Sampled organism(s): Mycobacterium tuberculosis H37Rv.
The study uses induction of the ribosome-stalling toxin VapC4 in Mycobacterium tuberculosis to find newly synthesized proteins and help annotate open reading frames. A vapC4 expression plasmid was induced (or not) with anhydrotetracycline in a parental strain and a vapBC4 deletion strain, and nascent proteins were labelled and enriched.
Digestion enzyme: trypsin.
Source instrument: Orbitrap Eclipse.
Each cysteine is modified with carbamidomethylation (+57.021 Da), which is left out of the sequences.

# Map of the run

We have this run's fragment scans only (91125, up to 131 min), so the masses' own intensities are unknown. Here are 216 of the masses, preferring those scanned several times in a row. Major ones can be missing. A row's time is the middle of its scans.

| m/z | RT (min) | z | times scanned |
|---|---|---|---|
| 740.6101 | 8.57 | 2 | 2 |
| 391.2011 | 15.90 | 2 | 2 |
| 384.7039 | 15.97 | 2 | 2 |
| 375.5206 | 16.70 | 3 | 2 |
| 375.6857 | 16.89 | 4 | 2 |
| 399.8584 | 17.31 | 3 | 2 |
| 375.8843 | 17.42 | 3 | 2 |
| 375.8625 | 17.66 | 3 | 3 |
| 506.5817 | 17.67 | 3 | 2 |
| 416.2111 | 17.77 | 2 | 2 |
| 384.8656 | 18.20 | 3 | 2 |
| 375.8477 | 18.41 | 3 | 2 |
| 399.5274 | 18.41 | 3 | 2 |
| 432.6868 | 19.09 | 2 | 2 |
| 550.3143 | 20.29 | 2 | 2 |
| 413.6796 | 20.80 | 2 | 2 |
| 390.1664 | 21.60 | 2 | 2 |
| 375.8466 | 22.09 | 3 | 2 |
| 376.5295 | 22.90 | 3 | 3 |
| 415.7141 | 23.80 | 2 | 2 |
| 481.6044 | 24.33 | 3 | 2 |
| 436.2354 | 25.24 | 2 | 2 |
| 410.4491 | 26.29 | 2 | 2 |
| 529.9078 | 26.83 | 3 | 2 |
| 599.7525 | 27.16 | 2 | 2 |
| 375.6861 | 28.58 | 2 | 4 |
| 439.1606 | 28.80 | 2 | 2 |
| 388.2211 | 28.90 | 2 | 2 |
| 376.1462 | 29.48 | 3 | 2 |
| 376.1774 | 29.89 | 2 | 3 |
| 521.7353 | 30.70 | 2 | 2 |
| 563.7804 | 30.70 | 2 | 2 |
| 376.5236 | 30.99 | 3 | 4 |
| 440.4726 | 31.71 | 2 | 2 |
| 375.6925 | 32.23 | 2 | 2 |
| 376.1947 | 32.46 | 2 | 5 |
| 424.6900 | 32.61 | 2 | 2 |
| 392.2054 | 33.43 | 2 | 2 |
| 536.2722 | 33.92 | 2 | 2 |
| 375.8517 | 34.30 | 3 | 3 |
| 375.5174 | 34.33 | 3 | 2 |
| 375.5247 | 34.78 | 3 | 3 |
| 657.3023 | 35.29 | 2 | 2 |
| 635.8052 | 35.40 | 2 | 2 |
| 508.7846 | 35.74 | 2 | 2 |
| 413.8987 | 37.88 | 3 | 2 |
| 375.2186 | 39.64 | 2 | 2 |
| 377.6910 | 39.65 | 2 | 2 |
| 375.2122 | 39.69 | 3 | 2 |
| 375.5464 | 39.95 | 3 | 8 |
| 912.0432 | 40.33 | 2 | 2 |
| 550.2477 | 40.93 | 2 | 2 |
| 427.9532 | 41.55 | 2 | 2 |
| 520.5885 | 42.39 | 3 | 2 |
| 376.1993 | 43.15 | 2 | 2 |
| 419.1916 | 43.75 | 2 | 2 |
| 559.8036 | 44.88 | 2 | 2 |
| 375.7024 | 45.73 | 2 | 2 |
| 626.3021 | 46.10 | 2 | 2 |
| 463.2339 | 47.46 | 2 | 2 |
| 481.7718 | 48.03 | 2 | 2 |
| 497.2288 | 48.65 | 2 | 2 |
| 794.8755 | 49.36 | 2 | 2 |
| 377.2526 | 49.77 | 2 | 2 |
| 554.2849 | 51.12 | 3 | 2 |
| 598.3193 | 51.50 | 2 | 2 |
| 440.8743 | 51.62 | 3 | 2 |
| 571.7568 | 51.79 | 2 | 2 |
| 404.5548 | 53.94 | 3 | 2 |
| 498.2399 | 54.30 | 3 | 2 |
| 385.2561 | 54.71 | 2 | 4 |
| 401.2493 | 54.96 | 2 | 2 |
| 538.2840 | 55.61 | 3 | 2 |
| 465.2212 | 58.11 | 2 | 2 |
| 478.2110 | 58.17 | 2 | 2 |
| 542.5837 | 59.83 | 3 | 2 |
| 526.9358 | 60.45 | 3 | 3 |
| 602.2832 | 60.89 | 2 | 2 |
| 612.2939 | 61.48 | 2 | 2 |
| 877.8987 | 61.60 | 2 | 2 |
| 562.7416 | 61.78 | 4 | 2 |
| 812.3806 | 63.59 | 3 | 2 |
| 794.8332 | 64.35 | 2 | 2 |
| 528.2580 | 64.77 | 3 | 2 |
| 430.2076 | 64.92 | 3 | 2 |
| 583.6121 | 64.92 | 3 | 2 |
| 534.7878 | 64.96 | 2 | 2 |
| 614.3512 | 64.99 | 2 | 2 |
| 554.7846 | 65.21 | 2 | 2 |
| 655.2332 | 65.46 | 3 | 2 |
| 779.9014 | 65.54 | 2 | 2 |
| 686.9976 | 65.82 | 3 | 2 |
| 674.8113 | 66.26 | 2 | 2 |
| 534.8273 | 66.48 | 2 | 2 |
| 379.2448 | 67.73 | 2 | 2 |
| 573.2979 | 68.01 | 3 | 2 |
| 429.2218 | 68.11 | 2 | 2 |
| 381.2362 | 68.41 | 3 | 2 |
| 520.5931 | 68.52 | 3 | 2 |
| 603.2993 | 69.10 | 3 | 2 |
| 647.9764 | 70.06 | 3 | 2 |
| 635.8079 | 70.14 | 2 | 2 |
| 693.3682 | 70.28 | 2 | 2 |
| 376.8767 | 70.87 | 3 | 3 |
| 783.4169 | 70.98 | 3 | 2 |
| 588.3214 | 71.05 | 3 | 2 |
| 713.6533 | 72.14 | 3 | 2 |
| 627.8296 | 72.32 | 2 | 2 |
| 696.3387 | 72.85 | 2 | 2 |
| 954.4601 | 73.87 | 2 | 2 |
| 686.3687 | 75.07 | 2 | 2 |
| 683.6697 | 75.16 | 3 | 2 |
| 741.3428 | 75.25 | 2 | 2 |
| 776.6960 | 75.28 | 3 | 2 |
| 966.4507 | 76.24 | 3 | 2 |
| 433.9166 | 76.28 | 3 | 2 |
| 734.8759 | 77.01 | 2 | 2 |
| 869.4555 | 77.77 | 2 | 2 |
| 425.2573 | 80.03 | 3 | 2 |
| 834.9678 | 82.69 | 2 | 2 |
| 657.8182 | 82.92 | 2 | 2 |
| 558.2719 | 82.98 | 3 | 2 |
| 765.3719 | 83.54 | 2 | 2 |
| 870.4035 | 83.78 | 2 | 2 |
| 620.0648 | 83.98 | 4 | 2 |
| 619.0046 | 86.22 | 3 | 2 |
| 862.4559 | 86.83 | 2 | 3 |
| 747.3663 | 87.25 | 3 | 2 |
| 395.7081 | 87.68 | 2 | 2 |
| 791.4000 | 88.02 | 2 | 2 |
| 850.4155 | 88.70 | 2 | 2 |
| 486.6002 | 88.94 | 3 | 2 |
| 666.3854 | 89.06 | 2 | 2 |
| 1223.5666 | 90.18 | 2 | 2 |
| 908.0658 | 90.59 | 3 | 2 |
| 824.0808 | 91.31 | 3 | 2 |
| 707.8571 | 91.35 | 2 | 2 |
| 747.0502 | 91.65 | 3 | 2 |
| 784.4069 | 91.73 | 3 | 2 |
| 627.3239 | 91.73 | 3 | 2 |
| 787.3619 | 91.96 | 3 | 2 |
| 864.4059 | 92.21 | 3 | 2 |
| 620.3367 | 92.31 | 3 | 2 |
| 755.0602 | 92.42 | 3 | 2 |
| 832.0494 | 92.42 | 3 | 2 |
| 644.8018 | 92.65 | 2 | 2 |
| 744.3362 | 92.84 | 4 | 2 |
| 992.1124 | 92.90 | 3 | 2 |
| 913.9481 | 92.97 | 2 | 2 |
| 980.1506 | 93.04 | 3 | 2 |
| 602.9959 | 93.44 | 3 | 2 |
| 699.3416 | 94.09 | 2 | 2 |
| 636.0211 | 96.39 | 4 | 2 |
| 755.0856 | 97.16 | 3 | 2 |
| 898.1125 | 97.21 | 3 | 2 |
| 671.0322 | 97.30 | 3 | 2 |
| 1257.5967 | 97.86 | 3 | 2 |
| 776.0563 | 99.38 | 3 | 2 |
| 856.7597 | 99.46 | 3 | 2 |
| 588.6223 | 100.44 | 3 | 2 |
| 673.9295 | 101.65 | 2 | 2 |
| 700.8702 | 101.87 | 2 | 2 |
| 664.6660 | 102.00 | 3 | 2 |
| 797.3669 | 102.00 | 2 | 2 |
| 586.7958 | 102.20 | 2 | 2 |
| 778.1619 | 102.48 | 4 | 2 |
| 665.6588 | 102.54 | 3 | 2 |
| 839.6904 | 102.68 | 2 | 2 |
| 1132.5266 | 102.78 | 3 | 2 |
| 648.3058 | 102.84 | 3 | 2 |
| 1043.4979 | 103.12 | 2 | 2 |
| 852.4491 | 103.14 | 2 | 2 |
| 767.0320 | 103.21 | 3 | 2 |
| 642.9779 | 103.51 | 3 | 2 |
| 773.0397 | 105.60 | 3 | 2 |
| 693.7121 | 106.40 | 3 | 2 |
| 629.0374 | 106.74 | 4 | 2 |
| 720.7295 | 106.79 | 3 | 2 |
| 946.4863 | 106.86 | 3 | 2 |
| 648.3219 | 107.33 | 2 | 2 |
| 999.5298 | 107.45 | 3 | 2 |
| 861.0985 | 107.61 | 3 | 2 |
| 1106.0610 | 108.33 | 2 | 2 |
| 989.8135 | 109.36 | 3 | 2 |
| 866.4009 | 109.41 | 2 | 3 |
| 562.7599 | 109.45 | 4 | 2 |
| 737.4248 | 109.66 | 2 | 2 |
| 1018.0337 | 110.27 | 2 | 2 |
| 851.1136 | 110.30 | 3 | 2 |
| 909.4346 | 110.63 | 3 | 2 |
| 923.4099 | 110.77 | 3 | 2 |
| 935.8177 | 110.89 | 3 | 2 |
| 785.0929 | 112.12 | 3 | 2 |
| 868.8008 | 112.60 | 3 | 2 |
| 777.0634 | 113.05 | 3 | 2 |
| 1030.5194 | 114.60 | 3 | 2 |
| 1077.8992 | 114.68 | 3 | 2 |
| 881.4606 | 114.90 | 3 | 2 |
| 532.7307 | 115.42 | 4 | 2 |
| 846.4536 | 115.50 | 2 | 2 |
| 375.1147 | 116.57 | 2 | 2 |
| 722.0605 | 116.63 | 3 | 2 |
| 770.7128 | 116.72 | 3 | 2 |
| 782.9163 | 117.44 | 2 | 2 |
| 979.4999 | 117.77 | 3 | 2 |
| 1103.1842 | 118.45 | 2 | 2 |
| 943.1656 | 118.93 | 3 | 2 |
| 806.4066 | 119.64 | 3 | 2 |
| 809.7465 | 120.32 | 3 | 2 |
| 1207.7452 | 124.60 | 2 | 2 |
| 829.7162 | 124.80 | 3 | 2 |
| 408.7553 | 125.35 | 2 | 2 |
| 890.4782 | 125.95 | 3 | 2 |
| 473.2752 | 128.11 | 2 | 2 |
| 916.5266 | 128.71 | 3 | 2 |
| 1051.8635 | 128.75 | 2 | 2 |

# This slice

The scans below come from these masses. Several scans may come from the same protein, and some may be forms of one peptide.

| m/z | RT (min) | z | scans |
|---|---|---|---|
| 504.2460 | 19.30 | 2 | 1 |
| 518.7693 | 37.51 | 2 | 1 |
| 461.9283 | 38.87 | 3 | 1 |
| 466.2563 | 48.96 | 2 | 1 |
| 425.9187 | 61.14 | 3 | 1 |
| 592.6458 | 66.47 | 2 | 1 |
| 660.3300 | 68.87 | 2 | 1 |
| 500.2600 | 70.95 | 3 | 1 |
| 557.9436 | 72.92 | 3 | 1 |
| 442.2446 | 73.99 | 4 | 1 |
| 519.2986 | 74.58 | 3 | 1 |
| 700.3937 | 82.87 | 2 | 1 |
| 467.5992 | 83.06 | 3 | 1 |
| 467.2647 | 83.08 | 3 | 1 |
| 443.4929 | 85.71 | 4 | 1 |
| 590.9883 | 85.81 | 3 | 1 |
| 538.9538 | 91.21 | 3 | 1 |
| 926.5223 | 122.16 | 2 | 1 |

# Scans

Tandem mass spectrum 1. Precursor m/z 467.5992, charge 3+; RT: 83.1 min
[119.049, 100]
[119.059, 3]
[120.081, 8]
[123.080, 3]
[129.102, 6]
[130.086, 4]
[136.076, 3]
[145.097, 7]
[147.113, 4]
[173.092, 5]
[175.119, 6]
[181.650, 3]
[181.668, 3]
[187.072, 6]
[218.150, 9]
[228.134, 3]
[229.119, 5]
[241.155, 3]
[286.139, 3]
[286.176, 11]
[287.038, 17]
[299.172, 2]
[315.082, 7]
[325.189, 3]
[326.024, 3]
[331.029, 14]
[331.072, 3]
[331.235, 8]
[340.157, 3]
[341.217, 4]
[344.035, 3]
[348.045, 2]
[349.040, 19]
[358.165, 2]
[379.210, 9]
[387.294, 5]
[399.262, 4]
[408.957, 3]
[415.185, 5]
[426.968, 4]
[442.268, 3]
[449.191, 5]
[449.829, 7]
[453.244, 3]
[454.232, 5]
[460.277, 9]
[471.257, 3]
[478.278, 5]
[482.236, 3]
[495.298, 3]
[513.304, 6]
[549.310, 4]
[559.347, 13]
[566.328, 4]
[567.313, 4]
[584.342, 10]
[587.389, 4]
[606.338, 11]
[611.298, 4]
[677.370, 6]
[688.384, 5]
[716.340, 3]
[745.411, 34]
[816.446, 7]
Best candidate: TALLNAAGEVELAK as its M+1 isotope (prob. 99%)
From: RNA polymerase sigma factor SigB (sigB, P9WGI5)
Assigned peaks: y1+ at 147.113; y2+ at 218.150; y3+ at 331.235; y4+ at 460.277; y5+ at 559.347; y6+ at 688.384; y7+ at 745.411; y8+ at 816.446; b2+ at 173.092; b3+ at 286.176; b4+ at 399.262; b5+ at 513.304; b6+ at 584.342; y1-H2O+ at 129.102; y1-NH3+ at 130.086; y4-H2O+ at 442.268; b5-H2O+ at 495.298; b6-H2O+ at 566.328; b6-NH3+ at 567.313; a2+ at 145.097; int GEV at 286.139; int LNA at 299.172; int LLN at 341.217; int GEVE at 415.185

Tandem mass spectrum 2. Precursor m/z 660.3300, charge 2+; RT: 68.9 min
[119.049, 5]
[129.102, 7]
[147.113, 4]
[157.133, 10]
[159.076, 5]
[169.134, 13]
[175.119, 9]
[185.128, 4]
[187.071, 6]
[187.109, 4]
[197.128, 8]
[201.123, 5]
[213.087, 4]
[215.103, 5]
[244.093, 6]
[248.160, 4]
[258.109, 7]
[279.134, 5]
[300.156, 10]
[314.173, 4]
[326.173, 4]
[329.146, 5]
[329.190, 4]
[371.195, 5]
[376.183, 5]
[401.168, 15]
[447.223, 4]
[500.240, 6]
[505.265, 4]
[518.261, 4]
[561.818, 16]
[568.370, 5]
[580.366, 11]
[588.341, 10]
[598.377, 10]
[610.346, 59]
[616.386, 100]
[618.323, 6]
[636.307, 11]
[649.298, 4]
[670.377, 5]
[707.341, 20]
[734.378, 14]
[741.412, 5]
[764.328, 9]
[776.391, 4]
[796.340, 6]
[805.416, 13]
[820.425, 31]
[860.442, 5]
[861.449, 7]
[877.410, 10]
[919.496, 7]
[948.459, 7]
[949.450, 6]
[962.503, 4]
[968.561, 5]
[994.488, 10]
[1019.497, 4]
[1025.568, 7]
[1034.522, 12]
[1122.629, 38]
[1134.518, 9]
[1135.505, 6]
Best candidate: ADVDVLAMQETK (prob. 99%)
From: Probable exodeoxyribonuclease III protein XthA (Exonuclease III) (EXO III) (AP endonuclease VI) (xthA, P96273)
Assigned peaks: y1+ at 147.113; y2+ at 248.160; y4+ at 505.265; y5+ at 636.307; y6+ at 707.341; y7+ at 820.425; y8+ at 919.496; y9+ at 1034.522; b2+ at 187.071; b4+ at 401.168; b5+ at 500.240; y1-H2O+ at 129.102; a2+ at 159.076

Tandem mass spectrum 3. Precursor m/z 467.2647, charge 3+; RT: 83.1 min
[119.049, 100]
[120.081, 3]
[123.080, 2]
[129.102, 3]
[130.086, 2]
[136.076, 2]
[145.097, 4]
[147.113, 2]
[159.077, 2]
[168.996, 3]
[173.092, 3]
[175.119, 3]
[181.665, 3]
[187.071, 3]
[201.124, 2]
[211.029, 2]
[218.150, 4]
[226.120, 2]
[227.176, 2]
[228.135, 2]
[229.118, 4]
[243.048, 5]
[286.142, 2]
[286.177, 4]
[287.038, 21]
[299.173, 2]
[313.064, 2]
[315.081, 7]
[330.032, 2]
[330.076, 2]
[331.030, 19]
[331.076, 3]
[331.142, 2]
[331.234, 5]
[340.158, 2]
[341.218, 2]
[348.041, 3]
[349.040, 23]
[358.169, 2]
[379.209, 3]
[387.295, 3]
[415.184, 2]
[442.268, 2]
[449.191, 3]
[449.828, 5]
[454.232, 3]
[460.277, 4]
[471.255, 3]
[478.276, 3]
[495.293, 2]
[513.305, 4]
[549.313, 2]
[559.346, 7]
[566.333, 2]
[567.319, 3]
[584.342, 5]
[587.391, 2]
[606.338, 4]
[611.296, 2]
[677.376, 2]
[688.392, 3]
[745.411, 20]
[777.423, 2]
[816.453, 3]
Best candidate: TALLNAAGEVELAK (prob. 99%)
From: RNA polymerase sigma factor SigB (sigB, P9WGI5)
Assigned peaks: y1+ at 147.113; y2+ at 218.150; y3+ at 331.234; y4+ at 460.277; y5+ at 559.346; y6+ at 688.392; y7+ at 745.411; y8+ at 816.453; b2+ at 173.092; b3+ at 286.177; b5+ at 513.305; b6+ at 584.342; y1-H2O+ at 129.102; y1-NH3+ at 130.086; y2-NH3+ at 201.124; y4-H2O+ at 442.268; b5-H2O+ at 495.293; b6-H2O+ at 566.333; b6-NH3+ at 567.319; a2+ at 145.097; int GEV at 286.142; int LNA at 299.173; int LLN at 341.218; int GEVE at 415.184

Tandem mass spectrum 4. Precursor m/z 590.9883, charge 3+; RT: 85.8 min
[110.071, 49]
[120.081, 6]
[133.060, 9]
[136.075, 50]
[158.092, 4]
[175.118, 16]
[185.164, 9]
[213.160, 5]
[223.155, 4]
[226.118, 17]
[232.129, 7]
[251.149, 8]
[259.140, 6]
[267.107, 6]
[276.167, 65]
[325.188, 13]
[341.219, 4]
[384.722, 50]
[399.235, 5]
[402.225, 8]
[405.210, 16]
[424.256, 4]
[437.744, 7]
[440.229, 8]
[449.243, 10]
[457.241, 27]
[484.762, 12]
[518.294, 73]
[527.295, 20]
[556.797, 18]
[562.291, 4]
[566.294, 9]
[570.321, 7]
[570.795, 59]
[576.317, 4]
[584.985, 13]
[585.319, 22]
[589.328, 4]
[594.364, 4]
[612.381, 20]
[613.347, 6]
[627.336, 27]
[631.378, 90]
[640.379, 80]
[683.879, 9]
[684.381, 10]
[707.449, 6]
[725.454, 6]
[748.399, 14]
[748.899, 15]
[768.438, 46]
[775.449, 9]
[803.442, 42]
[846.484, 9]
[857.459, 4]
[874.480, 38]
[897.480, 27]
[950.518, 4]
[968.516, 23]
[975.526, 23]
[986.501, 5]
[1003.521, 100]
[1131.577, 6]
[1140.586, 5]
Best candidate: RIEAGLYAEHLLETR (prob. 99%)
From: RNA polymerase sigma factor SigB (sigB, P9WGI5)
Assigned peaks: y1+ at 175.118; y2+ at 276.167; y3+ at 405.210; y4+ at 518.294; y5+ at 631.378; y6+ at 768.438; y6++ at 384.722; y7+ at 897.480; y7++ at 449.243; y8+ at 968.516; y8++ at 484.762; y9+ at 1131.577; y9++ at 566.294; b3+ at 399.235; b5+ at 527.295; b6+ at 640.379; b7+ at 803.442; b7++ at 402.225; b8+ at 874.480; b8++ at 437.744; b9+ at 1003.521; b10+ at 1140.586; b10++ at 570.795; b11++ at 627.336; b12++ at 683.879; b13++ at 748.399; y1-NH3+ at 158.092; y2-NH3+ at 259.140; b8-NH3+ at 857.459; b9-NH3+ at 986.501; a6+ at 612.381; a7+ at 775.449; a8+ at 846.484; a9+ at 975.526; prec-H2O+++ at 584.985; prec-NH3+++ at 585.319; int HL-CO at 223.155; int HL at 251.149; int EH at 267.107; immonium H at 110.071; immonium Y at 136.075; b12++ 13C at 684.381; b13++ 13C at 748.899

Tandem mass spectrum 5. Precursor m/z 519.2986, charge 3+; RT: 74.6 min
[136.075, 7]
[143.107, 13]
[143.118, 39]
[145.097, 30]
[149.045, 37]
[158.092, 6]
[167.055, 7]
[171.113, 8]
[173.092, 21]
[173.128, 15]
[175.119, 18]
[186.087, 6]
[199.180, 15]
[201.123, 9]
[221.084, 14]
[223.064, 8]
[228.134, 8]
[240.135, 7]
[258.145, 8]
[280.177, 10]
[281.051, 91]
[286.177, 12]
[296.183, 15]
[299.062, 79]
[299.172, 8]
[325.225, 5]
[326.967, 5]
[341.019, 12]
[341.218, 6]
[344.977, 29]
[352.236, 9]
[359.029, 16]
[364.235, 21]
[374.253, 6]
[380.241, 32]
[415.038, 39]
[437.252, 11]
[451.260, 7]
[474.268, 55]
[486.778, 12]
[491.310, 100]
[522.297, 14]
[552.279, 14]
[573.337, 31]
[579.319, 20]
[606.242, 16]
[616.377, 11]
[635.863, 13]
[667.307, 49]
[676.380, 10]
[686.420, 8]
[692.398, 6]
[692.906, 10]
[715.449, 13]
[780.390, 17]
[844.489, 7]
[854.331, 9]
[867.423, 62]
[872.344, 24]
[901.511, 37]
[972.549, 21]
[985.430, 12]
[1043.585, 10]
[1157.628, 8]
Relative to scan 3, the neutral mass is about 156.10 Da heavier. The peaks in common include that scan's b2+ and b3+. Shifted by that mass: scan 3's y2+ to 374.253 (y3+ here), y4+ to 616.377 (y5+ here), y5+ to 715.449 (y6+ here), y6+ to 844.489 (y7+ here), y7+ to 901.511 (y8+ here).
Best candidate: TALLNAAGEVELAKR (prob. 99%)
From: RNA polymerase sigma factor SigB (sigB, P9WGI5)
Assigned peaks: y1+ at 175.119; y3+ at 374.253; y5+ at 616.377; y6+ at 715.449; y7+ at 844.489; y8+ at 901.511; y8++ at 451.260; y9+ at 972.549; y9++ at 486.778; y10+ at 1043.585; y10++ at 522.297; y11+ at 1157.628; y11++ at 579.319; y12++ at 635.863; y13++ at 692.398; b2+ at 173.092; b3+ at 286.177; y1-NH3+ at 158.092; a2+ at 145.097; int LNA at 299.172; int LLN at 341.218; y13++ 13C at 692.906
Looks chimeric with: GLSLDDVYR, charge 2, m/z 519.27; its peaks: b2+ at 171.113; b3+ at 258.145; y3+ at 437.252; y4+ at 552.279; y5+ at 667.307; y6+ at 780.390; y7+ at 867.423

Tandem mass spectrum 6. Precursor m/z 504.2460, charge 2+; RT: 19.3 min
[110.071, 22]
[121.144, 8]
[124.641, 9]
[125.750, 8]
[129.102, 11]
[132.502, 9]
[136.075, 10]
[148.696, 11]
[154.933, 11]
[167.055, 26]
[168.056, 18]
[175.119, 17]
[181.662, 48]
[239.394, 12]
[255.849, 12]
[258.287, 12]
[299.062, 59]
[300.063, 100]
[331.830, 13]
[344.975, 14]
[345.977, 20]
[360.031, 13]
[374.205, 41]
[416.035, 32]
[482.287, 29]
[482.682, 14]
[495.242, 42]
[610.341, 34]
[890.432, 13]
Best candidate: EMHQHLGR (prob. 98%)
From: RNA polymerase sigma factor SigB (sigB, P9WGI5)
Assigned peaks: y1+ at 175.119; y4+ at 482.287; y5+ at 610.341; y6++ at 374.205; prec-H2O++ at 495.242; immonium H at 110.071

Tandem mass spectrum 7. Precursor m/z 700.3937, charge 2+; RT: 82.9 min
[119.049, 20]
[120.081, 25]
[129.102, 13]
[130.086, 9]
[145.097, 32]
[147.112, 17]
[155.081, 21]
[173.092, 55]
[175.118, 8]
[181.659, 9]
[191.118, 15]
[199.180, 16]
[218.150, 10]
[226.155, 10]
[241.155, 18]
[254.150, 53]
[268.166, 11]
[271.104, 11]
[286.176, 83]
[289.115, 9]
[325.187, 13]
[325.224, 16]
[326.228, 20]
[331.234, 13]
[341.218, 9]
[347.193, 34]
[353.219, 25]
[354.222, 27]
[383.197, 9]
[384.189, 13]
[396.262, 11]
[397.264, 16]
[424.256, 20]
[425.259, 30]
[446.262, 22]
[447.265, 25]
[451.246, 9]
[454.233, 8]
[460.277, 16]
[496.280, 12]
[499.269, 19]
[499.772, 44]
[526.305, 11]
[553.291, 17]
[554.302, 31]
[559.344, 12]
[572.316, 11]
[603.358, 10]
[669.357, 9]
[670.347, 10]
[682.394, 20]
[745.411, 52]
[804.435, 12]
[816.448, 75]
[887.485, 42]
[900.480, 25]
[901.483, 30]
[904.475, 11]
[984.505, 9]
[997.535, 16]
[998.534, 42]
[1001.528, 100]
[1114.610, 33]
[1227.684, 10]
Same neutral mass as scan 3, in a different charge state and at about the same time. The peaks in common include scan 3's b3+, y1+, y2+, y3+, y4+, y5+, y7+ and y8+.
Best candidate: TALLNAAGEVELAK (prob. 99%)
From: RNA polymerase sigma factor SigB (sigB, P9WGI5)
Assigned peaks: y1+ at 147.112; y2+ at 218.150; y3+ at 331.234; y4+ at 460.277; y5+ at 559.344; y7+ at 745.411; y8+ at 816.448; y9+ at 887.485; y10+ at 1001.528; y11+ at 1114.610; y12+ at 1227.684; b2+ at 173.092; b3+ at 286.176; y1-H2O+ at 129.102; y1-NH3+ at 130.086; y10-NH3+ at 984.505; b2-H2O+ at 155.081; b3-H2O+ at 268.166; b5-NH3+ at 496.280; a2+ at 145.097; int LLN at 341.218

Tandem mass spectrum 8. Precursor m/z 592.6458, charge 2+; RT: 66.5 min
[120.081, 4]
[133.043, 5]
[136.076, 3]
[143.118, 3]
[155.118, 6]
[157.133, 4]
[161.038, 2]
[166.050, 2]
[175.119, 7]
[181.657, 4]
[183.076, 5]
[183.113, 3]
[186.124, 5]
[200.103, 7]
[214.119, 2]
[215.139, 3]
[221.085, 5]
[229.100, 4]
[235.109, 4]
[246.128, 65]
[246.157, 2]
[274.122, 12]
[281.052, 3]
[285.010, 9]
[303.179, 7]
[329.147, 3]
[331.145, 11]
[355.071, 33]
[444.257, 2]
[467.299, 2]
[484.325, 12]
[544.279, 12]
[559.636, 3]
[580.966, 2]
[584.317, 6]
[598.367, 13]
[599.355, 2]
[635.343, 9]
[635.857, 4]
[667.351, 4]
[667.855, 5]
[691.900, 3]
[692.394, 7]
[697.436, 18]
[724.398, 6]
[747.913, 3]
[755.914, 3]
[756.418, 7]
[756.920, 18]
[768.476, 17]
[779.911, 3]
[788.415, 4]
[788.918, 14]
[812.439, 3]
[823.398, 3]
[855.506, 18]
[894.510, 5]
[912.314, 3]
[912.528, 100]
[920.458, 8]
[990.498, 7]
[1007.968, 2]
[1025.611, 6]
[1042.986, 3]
Best candidate: no reliable match
Part of the spectrum fits: CLGSAVNPVLR, charge 2, m/z 593.32; its peaks: y1+ at 175.119; b2+ at 274.122; b3+ at 331.145; y4+ at 484.325; y5+ at 598.367; y6+ at 697.436; y7+ at 768.476; y8+ at 855.506; y9+ at 912.528; y10+ at 1025.611

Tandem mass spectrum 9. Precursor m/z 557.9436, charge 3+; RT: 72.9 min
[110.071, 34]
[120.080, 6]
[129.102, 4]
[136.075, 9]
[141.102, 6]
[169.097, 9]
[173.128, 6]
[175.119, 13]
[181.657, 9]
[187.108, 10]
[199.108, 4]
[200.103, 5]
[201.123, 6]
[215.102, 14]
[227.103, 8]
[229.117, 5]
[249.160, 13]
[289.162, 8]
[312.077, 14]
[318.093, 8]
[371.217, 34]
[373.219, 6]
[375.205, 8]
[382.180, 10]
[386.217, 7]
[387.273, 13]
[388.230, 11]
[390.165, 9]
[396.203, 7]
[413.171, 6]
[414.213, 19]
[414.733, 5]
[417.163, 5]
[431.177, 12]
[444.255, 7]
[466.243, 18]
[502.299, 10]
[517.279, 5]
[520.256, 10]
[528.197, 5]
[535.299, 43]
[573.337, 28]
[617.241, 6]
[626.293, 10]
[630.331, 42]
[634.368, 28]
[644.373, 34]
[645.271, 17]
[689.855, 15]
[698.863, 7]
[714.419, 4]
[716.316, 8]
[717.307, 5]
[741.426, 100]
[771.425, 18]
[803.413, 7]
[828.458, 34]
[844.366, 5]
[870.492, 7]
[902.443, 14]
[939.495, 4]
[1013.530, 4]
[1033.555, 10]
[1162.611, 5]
Best candidate: VDSDLDAQSPAADLVR (prob. 99%)
From: RNA polymerase sigma factor SigB (sigB, P9WGI5)
Assigned peaks: y1+ at 175.119; y3+ at 387.273; y4+ at 502.299; y5+ at 573.337; y6+ at 644.373; y7+ at 741.426; y7++ at 371.217; y8+ at 828.458; y8++ at 414.733; b2+ at 215.102; b4+ at 417.163; b6+ at 645.271; b7+ at 716.316; b8+ at 844.366; y9-NH3+ at 939.495; a2+ at 187.108; int DSD at 318.093; int DSDL at 431.177

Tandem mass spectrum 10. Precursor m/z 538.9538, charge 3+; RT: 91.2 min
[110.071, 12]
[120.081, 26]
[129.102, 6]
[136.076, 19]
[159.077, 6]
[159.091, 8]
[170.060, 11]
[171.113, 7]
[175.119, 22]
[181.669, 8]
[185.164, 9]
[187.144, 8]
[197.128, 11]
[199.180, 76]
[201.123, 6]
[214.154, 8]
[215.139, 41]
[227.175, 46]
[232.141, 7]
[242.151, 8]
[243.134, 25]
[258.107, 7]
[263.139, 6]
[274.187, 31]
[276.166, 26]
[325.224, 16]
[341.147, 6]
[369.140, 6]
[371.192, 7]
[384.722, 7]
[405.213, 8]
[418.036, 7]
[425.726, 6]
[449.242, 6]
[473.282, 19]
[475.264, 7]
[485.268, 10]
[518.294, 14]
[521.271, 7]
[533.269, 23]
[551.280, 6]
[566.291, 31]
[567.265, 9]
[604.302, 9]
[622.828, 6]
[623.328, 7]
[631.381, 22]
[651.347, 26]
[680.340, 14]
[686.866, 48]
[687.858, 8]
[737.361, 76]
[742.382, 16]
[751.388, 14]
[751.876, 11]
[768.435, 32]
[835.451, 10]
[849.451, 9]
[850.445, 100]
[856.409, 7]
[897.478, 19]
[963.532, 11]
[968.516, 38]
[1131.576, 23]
Compared with scan 4, this peptide measures about 156.10 Da lighter. Shared peaks include that scan's y5+, y6+, y6++, y7+, y7++, y8+, y9+ and y9++. Moved by the same mass: scan 4's b3+ to 243.134 (b2+ here), b5+ to 371.192 (b4+ here).
Best candidate: IEAGLYAEHLLETR (prob. 99%)
From: RNA polymerase sigma factor SigB (sigB, P9WGI5)
Assigned peaks: y1+ at 175.119; y2+ at 276.166; y3+ at 405.213; y4+ at 518.294; y5+ at 631.381; y6+ at 768.435; y6++ at 384.722; y7+ at 897.478; y7++ at 449.242; y8+ at 968.516; y9+ at 1131.576; y9++ at 566.291; y10++ at 622.828; y11++ at 651.347; y12++ at 686.866; y13++ at 751.388; b2+ at 243.134; b4+ at 371.192; y13-H2O++ at 742.382; a2+ at 215.139; int GL at 171.113; int AGL at 242.151; int EAG at 258.107; immonium H at 110.071; immonium Y at 136.076; y10++ 13C at 623.328
Looks chimeric with: LLLGFGSDVR, charge 2, m/z 538.81; its peaks: b2+ at 227.175; y2+ at 274.187; y5+ at 533.269; y6+ at 680.340; y7+ at 737.361; y8+ at 850.445

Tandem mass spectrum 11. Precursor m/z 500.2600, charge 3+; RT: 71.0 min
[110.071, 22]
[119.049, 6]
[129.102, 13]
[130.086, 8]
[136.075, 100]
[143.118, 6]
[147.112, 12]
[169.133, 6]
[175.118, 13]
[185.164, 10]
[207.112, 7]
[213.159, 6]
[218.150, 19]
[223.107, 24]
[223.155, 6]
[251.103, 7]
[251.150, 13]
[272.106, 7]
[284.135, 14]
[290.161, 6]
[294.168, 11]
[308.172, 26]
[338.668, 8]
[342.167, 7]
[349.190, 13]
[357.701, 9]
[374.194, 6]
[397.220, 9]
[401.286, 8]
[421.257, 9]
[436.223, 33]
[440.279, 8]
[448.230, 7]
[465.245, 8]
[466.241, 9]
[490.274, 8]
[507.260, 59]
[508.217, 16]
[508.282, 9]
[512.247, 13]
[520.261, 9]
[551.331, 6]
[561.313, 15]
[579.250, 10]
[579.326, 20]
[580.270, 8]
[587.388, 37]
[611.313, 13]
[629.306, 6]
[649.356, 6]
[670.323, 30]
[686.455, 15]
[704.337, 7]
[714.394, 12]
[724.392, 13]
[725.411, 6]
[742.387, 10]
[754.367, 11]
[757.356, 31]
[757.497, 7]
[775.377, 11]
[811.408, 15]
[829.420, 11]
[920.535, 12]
Best candidate: APSDHAPVLVDLHAG (prob. 99%)
From: Probable exodeoxyribonuclease III protein XthA (Exonuclease III) (EXO III) (AP endonuclease VI) (xthA, P96273)
Assigned peaks: y3+ at 284.135; y4+ at 397.220; y5+ at 512.247; y6+ at 611.313; y7+ at 724.392; y9+ at 920.535; b5+ at 508.217; b6+ at 579.250; b8+ at 775.377; b8-H2O+ at 757.356; immonium H at 110.071
Looks chimeric with: GIHISAYSYASMAK, charge 3, m/z 500.25; its peaks: y1+ at 147.112; y2+ at 218.150; b3+ at 308.172; y3+ at 349.190; b4+ at 421.257; y4+ at 436.223; y5+ at 507.260; b6+ at 579.326; y6+ at 670.323; b7+ at 742.387; b8+ at 829.420

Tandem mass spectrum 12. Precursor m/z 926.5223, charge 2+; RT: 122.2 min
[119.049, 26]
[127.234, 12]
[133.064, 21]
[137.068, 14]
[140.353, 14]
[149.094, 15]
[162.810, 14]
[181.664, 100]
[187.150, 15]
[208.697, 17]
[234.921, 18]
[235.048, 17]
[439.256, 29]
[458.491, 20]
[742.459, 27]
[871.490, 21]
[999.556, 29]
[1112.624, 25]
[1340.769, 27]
Best candidate: GMPLLDLIQEGNLGLIR (prob. 90%)
From: RNA polymerase sigma factor SigB (sigB, P9WGI5)
Assigned peaks: y7+ at 742.459; y8+ at 871.490; y9+ at 999.556; y10+ at 1112.624; y12+ at 1340.769; int PLLD at 439.256

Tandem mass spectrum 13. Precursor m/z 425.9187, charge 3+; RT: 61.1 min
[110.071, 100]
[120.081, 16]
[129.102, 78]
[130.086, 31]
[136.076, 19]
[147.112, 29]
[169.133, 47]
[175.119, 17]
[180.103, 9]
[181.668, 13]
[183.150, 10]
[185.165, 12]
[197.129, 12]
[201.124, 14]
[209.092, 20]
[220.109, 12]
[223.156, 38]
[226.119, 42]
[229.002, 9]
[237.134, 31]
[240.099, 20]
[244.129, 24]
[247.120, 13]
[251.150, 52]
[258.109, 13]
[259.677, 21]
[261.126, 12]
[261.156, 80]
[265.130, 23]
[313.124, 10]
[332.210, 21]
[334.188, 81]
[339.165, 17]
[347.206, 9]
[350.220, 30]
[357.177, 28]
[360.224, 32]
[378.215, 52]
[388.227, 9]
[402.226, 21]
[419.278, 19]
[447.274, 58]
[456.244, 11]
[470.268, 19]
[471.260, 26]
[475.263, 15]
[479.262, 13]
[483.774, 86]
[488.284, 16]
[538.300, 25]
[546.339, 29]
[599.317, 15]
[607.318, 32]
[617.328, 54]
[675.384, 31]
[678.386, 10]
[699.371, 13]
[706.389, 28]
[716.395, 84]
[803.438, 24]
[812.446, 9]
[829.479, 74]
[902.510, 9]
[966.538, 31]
Best candidate: LPVHLVEQVNK (prob. 99%)
From: RNA polymerase sigma factor SigB (sigB, P9WGI5)
Assigned peaks: y1+ at 147.112; y2+ at 261.156; y3+ at 360.224; y4+ at 488.284; y5+ at 617.328; y6+ at 716.395; y7+ at 829.479; y8+ at 966.538; y8++ at 483.774; y10+++ at 388.227; b4+ at 447.274; y1-H2O+ at 129.102; y1-NH3+ at 130.086; y2-NH3+ at 244.129; y4-NH3+ at 471.260; y5-H2O+ at 599.317; y6-NH3+ at 699.371; y7-NH3+ at 812.446; y8-NH3++ at 475.263; a2+ at 183.150; a4+ at 419.278; int PV-CO at 169.133; int PV at 197.129; int HL-CO at 223.156; int VH at 237.134; int EQ-H2O at 240.099; int HL at 251.150; int EQ at 258.109; int PVH at 334.188; int VEQ-H2O at 339.165; int VHL at 350.220; int VEQ at 357.177; int VEQV at 456.244; int HLVE at 479.262; int PVHLV at 546.339; int PVHLVE at 675.384; immonium H at 110.071

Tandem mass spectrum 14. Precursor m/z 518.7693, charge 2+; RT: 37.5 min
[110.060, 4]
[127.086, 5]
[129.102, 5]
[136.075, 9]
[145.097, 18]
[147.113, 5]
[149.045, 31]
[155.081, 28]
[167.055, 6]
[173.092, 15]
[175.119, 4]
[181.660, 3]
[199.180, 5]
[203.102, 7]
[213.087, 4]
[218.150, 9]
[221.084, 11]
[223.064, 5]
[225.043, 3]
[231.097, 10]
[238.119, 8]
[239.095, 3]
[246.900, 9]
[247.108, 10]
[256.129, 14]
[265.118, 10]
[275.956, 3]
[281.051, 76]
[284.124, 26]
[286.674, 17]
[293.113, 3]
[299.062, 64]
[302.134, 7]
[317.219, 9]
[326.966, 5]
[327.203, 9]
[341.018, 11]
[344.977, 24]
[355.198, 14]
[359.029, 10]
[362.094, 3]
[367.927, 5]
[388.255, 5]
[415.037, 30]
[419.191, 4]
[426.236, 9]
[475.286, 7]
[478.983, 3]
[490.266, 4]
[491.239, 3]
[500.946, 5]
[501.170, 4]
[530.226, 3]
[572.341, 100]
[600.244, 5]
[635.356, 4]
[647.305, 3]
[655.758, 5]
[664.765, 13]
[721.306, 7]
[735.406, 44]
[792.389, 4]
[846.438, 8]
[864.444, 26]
Best candidate: ATEYPSAVAK (prob. 99%)
From: Large ribosomal subunit protein uL22 (rplV, P9WHC1)
Assigned peaks: y1+ at 147.113; y2+ at 218.150; y3+ at 317.219; y4+ at 388.255; y5+ at 475.286; y6+ at 572.341; y6++ at 286.674; y7+ at 735.406; y8+ at 864.444; b2+ at 173.092; b3+ at 302.134; y1-H2O+ at 129.102; y8-H2O+ at 846.438; b2-H2O+ at 155.081; b3-H2O+ at 284.124; a2+ at 145.097; int TE-CO at 203.102; int TE-H2O at 213.087; int TE at 231.097; int PSA-H2O at 238.119; int PSA at 256.129; int EY-CO at 265.118; int EY at 293.113; int PSAV at 355.198; int YPSA at 419.191; int PSAVA at 426.236; immonium Y at 136.075

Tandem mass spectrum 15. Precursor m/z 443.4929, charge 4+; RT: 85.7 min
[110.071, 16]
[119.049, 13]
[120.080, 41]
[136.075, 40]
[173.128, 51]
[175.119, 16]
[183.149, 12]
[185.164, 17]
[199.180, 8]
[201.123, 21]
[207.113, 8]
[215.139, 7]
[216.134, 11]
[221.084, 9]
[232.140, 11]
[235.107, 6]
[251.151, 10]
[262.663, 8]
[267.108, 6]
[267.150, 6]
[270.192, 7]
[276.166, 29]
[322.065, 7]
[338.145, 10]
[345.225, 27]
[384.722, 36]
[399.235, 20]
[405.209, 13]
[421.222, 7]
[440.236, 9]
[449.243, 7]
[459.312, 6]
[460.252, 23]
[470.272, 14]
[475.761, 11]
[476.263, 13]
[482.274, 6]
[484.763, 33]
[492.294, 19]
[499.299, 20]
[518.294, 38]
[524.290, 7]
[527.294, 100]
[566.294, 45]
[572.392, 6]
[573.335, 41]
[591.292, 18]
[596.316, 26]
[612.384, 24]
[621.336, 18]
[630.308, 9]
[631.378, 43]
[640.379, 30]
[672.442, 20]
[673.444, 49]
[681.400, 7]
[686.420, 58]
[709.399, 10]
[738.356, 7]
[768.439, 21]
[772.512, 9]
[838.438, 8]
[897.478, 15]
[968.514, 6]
Same neutral mass as scan 4, in a different charge state and at about the same time. Recurring here: that scan's y5+, y6+, y6++, y7+, y7++, y8+, y8++ and y9++.
Best candidate: RIEAGLYAEHLLETR (prob. 99%)
From: RNA polymerase sigma factor SigB (sigB, P9WGI5)
Assigned peaks: y1+ at 175.119; y2+ at 276.166; y3+ at 405.209; y4+ at 518.294; y5+ at 631.378; y6+ at 768.439; y6++ at 384.722; y7+ at 897.478; y7++ at 449.243; y8+ at 968.514; y8++ at 484.763; y9++ at 566.294; b2+ at 270.192; b3+ at 399.235; b4+ at 470.272; b5+ at 527.294; b6+ at 640.379; y7-H2O++ at 440.236; y8-H2O++ at 475.761; a5+ at 499.299; a6+ at 612.384; int YA-CO at 207.113; int YA at 235.107; int HL at 251.151; int EH at 267.108; int AEH at 338.145; immonium H at 110.071; immonium Y at 136.075

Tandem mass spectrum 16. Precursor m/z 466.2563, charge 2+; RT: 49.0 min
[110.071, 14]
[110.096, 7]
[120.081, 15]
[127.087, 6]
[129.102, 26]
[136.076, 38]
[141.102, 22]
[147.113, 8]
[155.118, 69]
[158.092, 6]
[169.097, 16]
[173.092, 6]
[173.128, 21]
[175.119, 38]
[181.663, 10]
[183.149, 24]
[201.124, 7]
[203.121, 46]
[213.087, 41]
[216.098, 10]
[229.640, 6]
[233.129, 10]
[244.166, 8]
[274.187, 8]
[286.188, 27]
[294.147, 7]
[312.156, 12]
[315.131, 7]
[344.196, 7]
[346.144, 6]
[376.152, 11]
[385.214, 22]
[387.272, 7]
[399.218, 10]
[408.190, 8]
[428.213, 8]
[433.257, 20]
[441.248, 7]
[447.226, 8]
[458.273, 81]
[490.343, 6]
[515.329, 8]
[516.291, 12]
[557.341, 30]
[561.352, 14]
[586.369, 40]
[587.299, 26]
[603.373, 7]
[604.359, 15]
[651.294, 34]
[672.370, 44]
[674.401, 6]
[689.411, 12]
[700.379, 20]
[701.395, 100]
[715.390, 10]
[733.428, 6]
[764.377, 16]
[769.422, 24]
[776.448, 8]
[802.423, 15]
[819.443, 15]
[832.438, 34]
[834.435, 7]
Best candidate: VMDAQIVR (prob. 99%)
From: Probable exodeoxyribonuclease III protein XthA (Exonuclease III) (EXO III) (AP endonuclease VI) (xthA, P96273)
Assigned peaks: y1+ at 175.119; y2+ at 274.187; y3+ at 387.272; y4+ at 515.329; y5+ at 586.369; y6+ at 701.395; y7+ at 832.438; b3+ at 346.144; y1-NH3+ at 158.092; a2+ at 203.121; int DAQ at 315.131; int DAQI at 428.213

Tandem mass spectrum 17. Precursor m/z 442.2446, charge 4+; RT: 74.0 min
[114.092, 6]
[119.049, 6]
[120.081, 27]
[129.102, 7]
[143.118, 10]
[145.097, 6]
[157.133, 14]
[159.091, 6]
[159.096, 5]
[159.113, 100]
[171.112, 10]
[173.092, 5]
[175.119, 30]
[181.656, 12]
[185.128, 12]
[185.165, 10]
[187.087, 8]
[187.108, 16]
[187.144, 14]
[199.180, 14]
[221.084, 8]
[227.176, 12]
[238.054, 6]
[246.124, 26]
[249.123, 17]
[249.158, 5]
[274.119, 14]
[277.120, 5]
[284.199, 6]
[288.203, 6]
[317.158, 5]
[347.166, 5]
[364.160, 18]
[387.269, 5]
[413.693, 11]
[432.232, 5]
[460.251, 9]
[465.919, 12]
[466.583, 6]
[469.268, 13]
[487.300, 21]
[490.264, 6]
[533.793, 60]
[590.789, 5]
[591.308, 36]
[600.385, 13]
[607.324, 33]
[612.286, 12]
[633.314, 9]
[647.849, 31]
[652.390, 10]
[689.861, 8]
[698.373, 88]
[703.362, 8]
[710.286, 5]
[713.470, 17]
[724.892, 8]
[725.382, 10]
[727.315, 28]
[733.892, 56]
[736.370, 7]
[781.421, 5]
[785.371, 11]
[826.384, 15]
Best candidate: SVLATLDEREHQVIR (prob. 99%)
From: RNA polymerase sigma factor SigB (sigB, P9WGI5)
Assigned peaks: y1+ at 175.119; y2+ at 288.203; y3+ at 387.269; y5+ at 652.390; y6+ at 781.421; y7++ at 469.268; y8++ at 533.793; y9++ at 591.308; y10++ at 647.849; y10+++ at 432.232; y11++ at 698.373; y11+++ at 465.919; y12++ at 733.892; b2+ at 187.108; y11-NH3++ at 689.861; y12-H2O++ at 724.892; y12-NH3++ at 725.382; a2+ at 159.113; int AT-CO at 145.097; int LA-CO at 157.133; int AT at 173.092; int LA at 185.128; int VLA at 284.199

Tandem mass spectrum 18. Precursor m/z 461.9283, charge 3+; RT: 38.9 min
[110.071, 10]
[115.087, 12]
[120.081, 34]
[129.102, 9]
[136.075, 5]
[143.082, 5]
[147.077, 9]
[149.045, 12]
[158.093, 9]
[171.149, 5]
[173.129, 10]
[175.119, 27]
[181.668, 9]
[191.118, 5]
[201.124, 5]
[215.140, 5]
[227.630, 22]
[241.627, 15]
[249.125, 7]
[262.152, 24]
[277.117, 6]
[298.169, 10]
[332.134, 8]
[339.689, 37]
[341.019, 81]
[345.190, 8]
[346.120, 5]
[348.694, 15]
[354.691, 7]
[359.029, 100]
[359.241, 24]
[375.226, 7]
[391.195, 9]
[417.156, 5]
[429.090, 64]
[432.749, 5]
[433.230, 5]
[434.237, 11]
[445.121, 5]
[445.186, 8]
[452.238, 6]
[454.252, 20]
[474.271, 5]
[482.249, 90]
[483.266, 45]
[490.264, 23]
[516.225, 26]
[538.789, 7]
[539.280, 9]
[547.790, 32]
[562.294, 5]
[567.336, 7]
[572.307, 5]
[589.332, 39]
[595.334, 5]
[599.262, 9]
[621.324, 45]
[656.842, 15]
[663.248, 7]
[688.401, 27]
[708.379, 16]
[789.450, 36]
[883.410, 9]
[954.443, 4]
Best candidate: RTSHITVVVESR (prob. 99%)
From: Large ribosomal subunit protein uL22 (rplV, P9WHC1)
Assigned peaks: y1+ at 175.119; y2+ at 262.152; y3+ at 391.195; y4+ at 490.264; y5+ at 589.332; y6+ at 688.401; y7+ at 789.450; b3+ at 345.190; b4+ at 482.249; b4++ at 241.627; b5+ at 595.334; b5++ at 298.169; b6++ at 348.694; y1-NH3+ at 158.093; y5-NH3+ at 572.307; b6-H2O++ at 339.689; a4+ at 454.252; a5+ at 567.336; immonium H at 110.071

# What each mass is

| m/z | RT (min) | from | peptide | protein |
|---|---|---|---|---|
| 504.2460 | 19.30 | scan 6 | EMHQHLGR | sigB |
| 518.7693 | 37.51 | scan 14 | ATEYPSAVAK | rplV |
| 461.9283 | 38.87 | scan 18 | RTSHITVVVESR | rplV |
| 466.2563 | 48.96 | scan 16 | VMDAQIVR | xthA |
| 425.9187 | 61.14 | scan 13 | LPVHLVEQVNK | sigB |
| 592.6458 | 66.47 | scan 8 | unknown | - |
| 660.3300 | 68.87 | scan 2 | ADVDVLAMQETK | xthA |
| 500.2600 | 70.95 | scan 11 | APSDHAPVLVDLHAG | xthA |
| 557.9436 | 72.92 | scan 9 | VDSDLDAQSPAADLVR | sigB |
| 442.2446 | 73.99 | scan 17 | SVLATLDEREHQVIR | sigB |
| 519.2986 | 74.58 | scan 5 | TALLNAAGEVELAKR | sigB |
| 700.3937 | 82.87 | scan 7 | TALLNAAGEVELAK | sigB |
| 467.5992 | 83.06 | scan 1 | TALLNAAGEVELAK as its M+1 isotope | sigB |
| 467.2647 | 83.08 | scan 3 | TALLNAAGEVELAK | sigB |
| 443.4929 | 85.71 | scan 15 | RIEAGLYAEHLLETR | sigB |
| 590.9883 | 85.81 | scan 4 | RIEAGLYAEHLLETR | sigB |
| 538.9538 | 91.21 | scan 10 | IEAGLYAEHLLETR | sigB |
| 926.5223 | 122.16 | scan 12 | GMPLLDLIQEGNLGLIR | sigB |

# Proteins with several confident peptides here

- Scans 1, 3, 4, 5, 6, 7, 9, 10, 12, 13, 15 and 17: 9 peptides of RNA polymerase sigma factor SigB (sigB, P9WGI5). These scans cover residues 13-28, 37-65, 109-125, 163-173, 180-187 and 257-271 of its 323 residues.
- Scans 2, 11 and 16: 3 peptides of Probable exodeoxyribonuclease III protein XthA (Exonuclease III) (EXO III) (AP endonuclease VI) (xthA, P96273). These scans cover residues 48-59, 263-270 and 277-291 of its 291 residues.
- Scans 14 and 18: 2 peptides of Large ribosomal subunit protein uL22 (rplV, P9WHC1). These scans cover residues 7-16 and 109-120 of its 197 residues.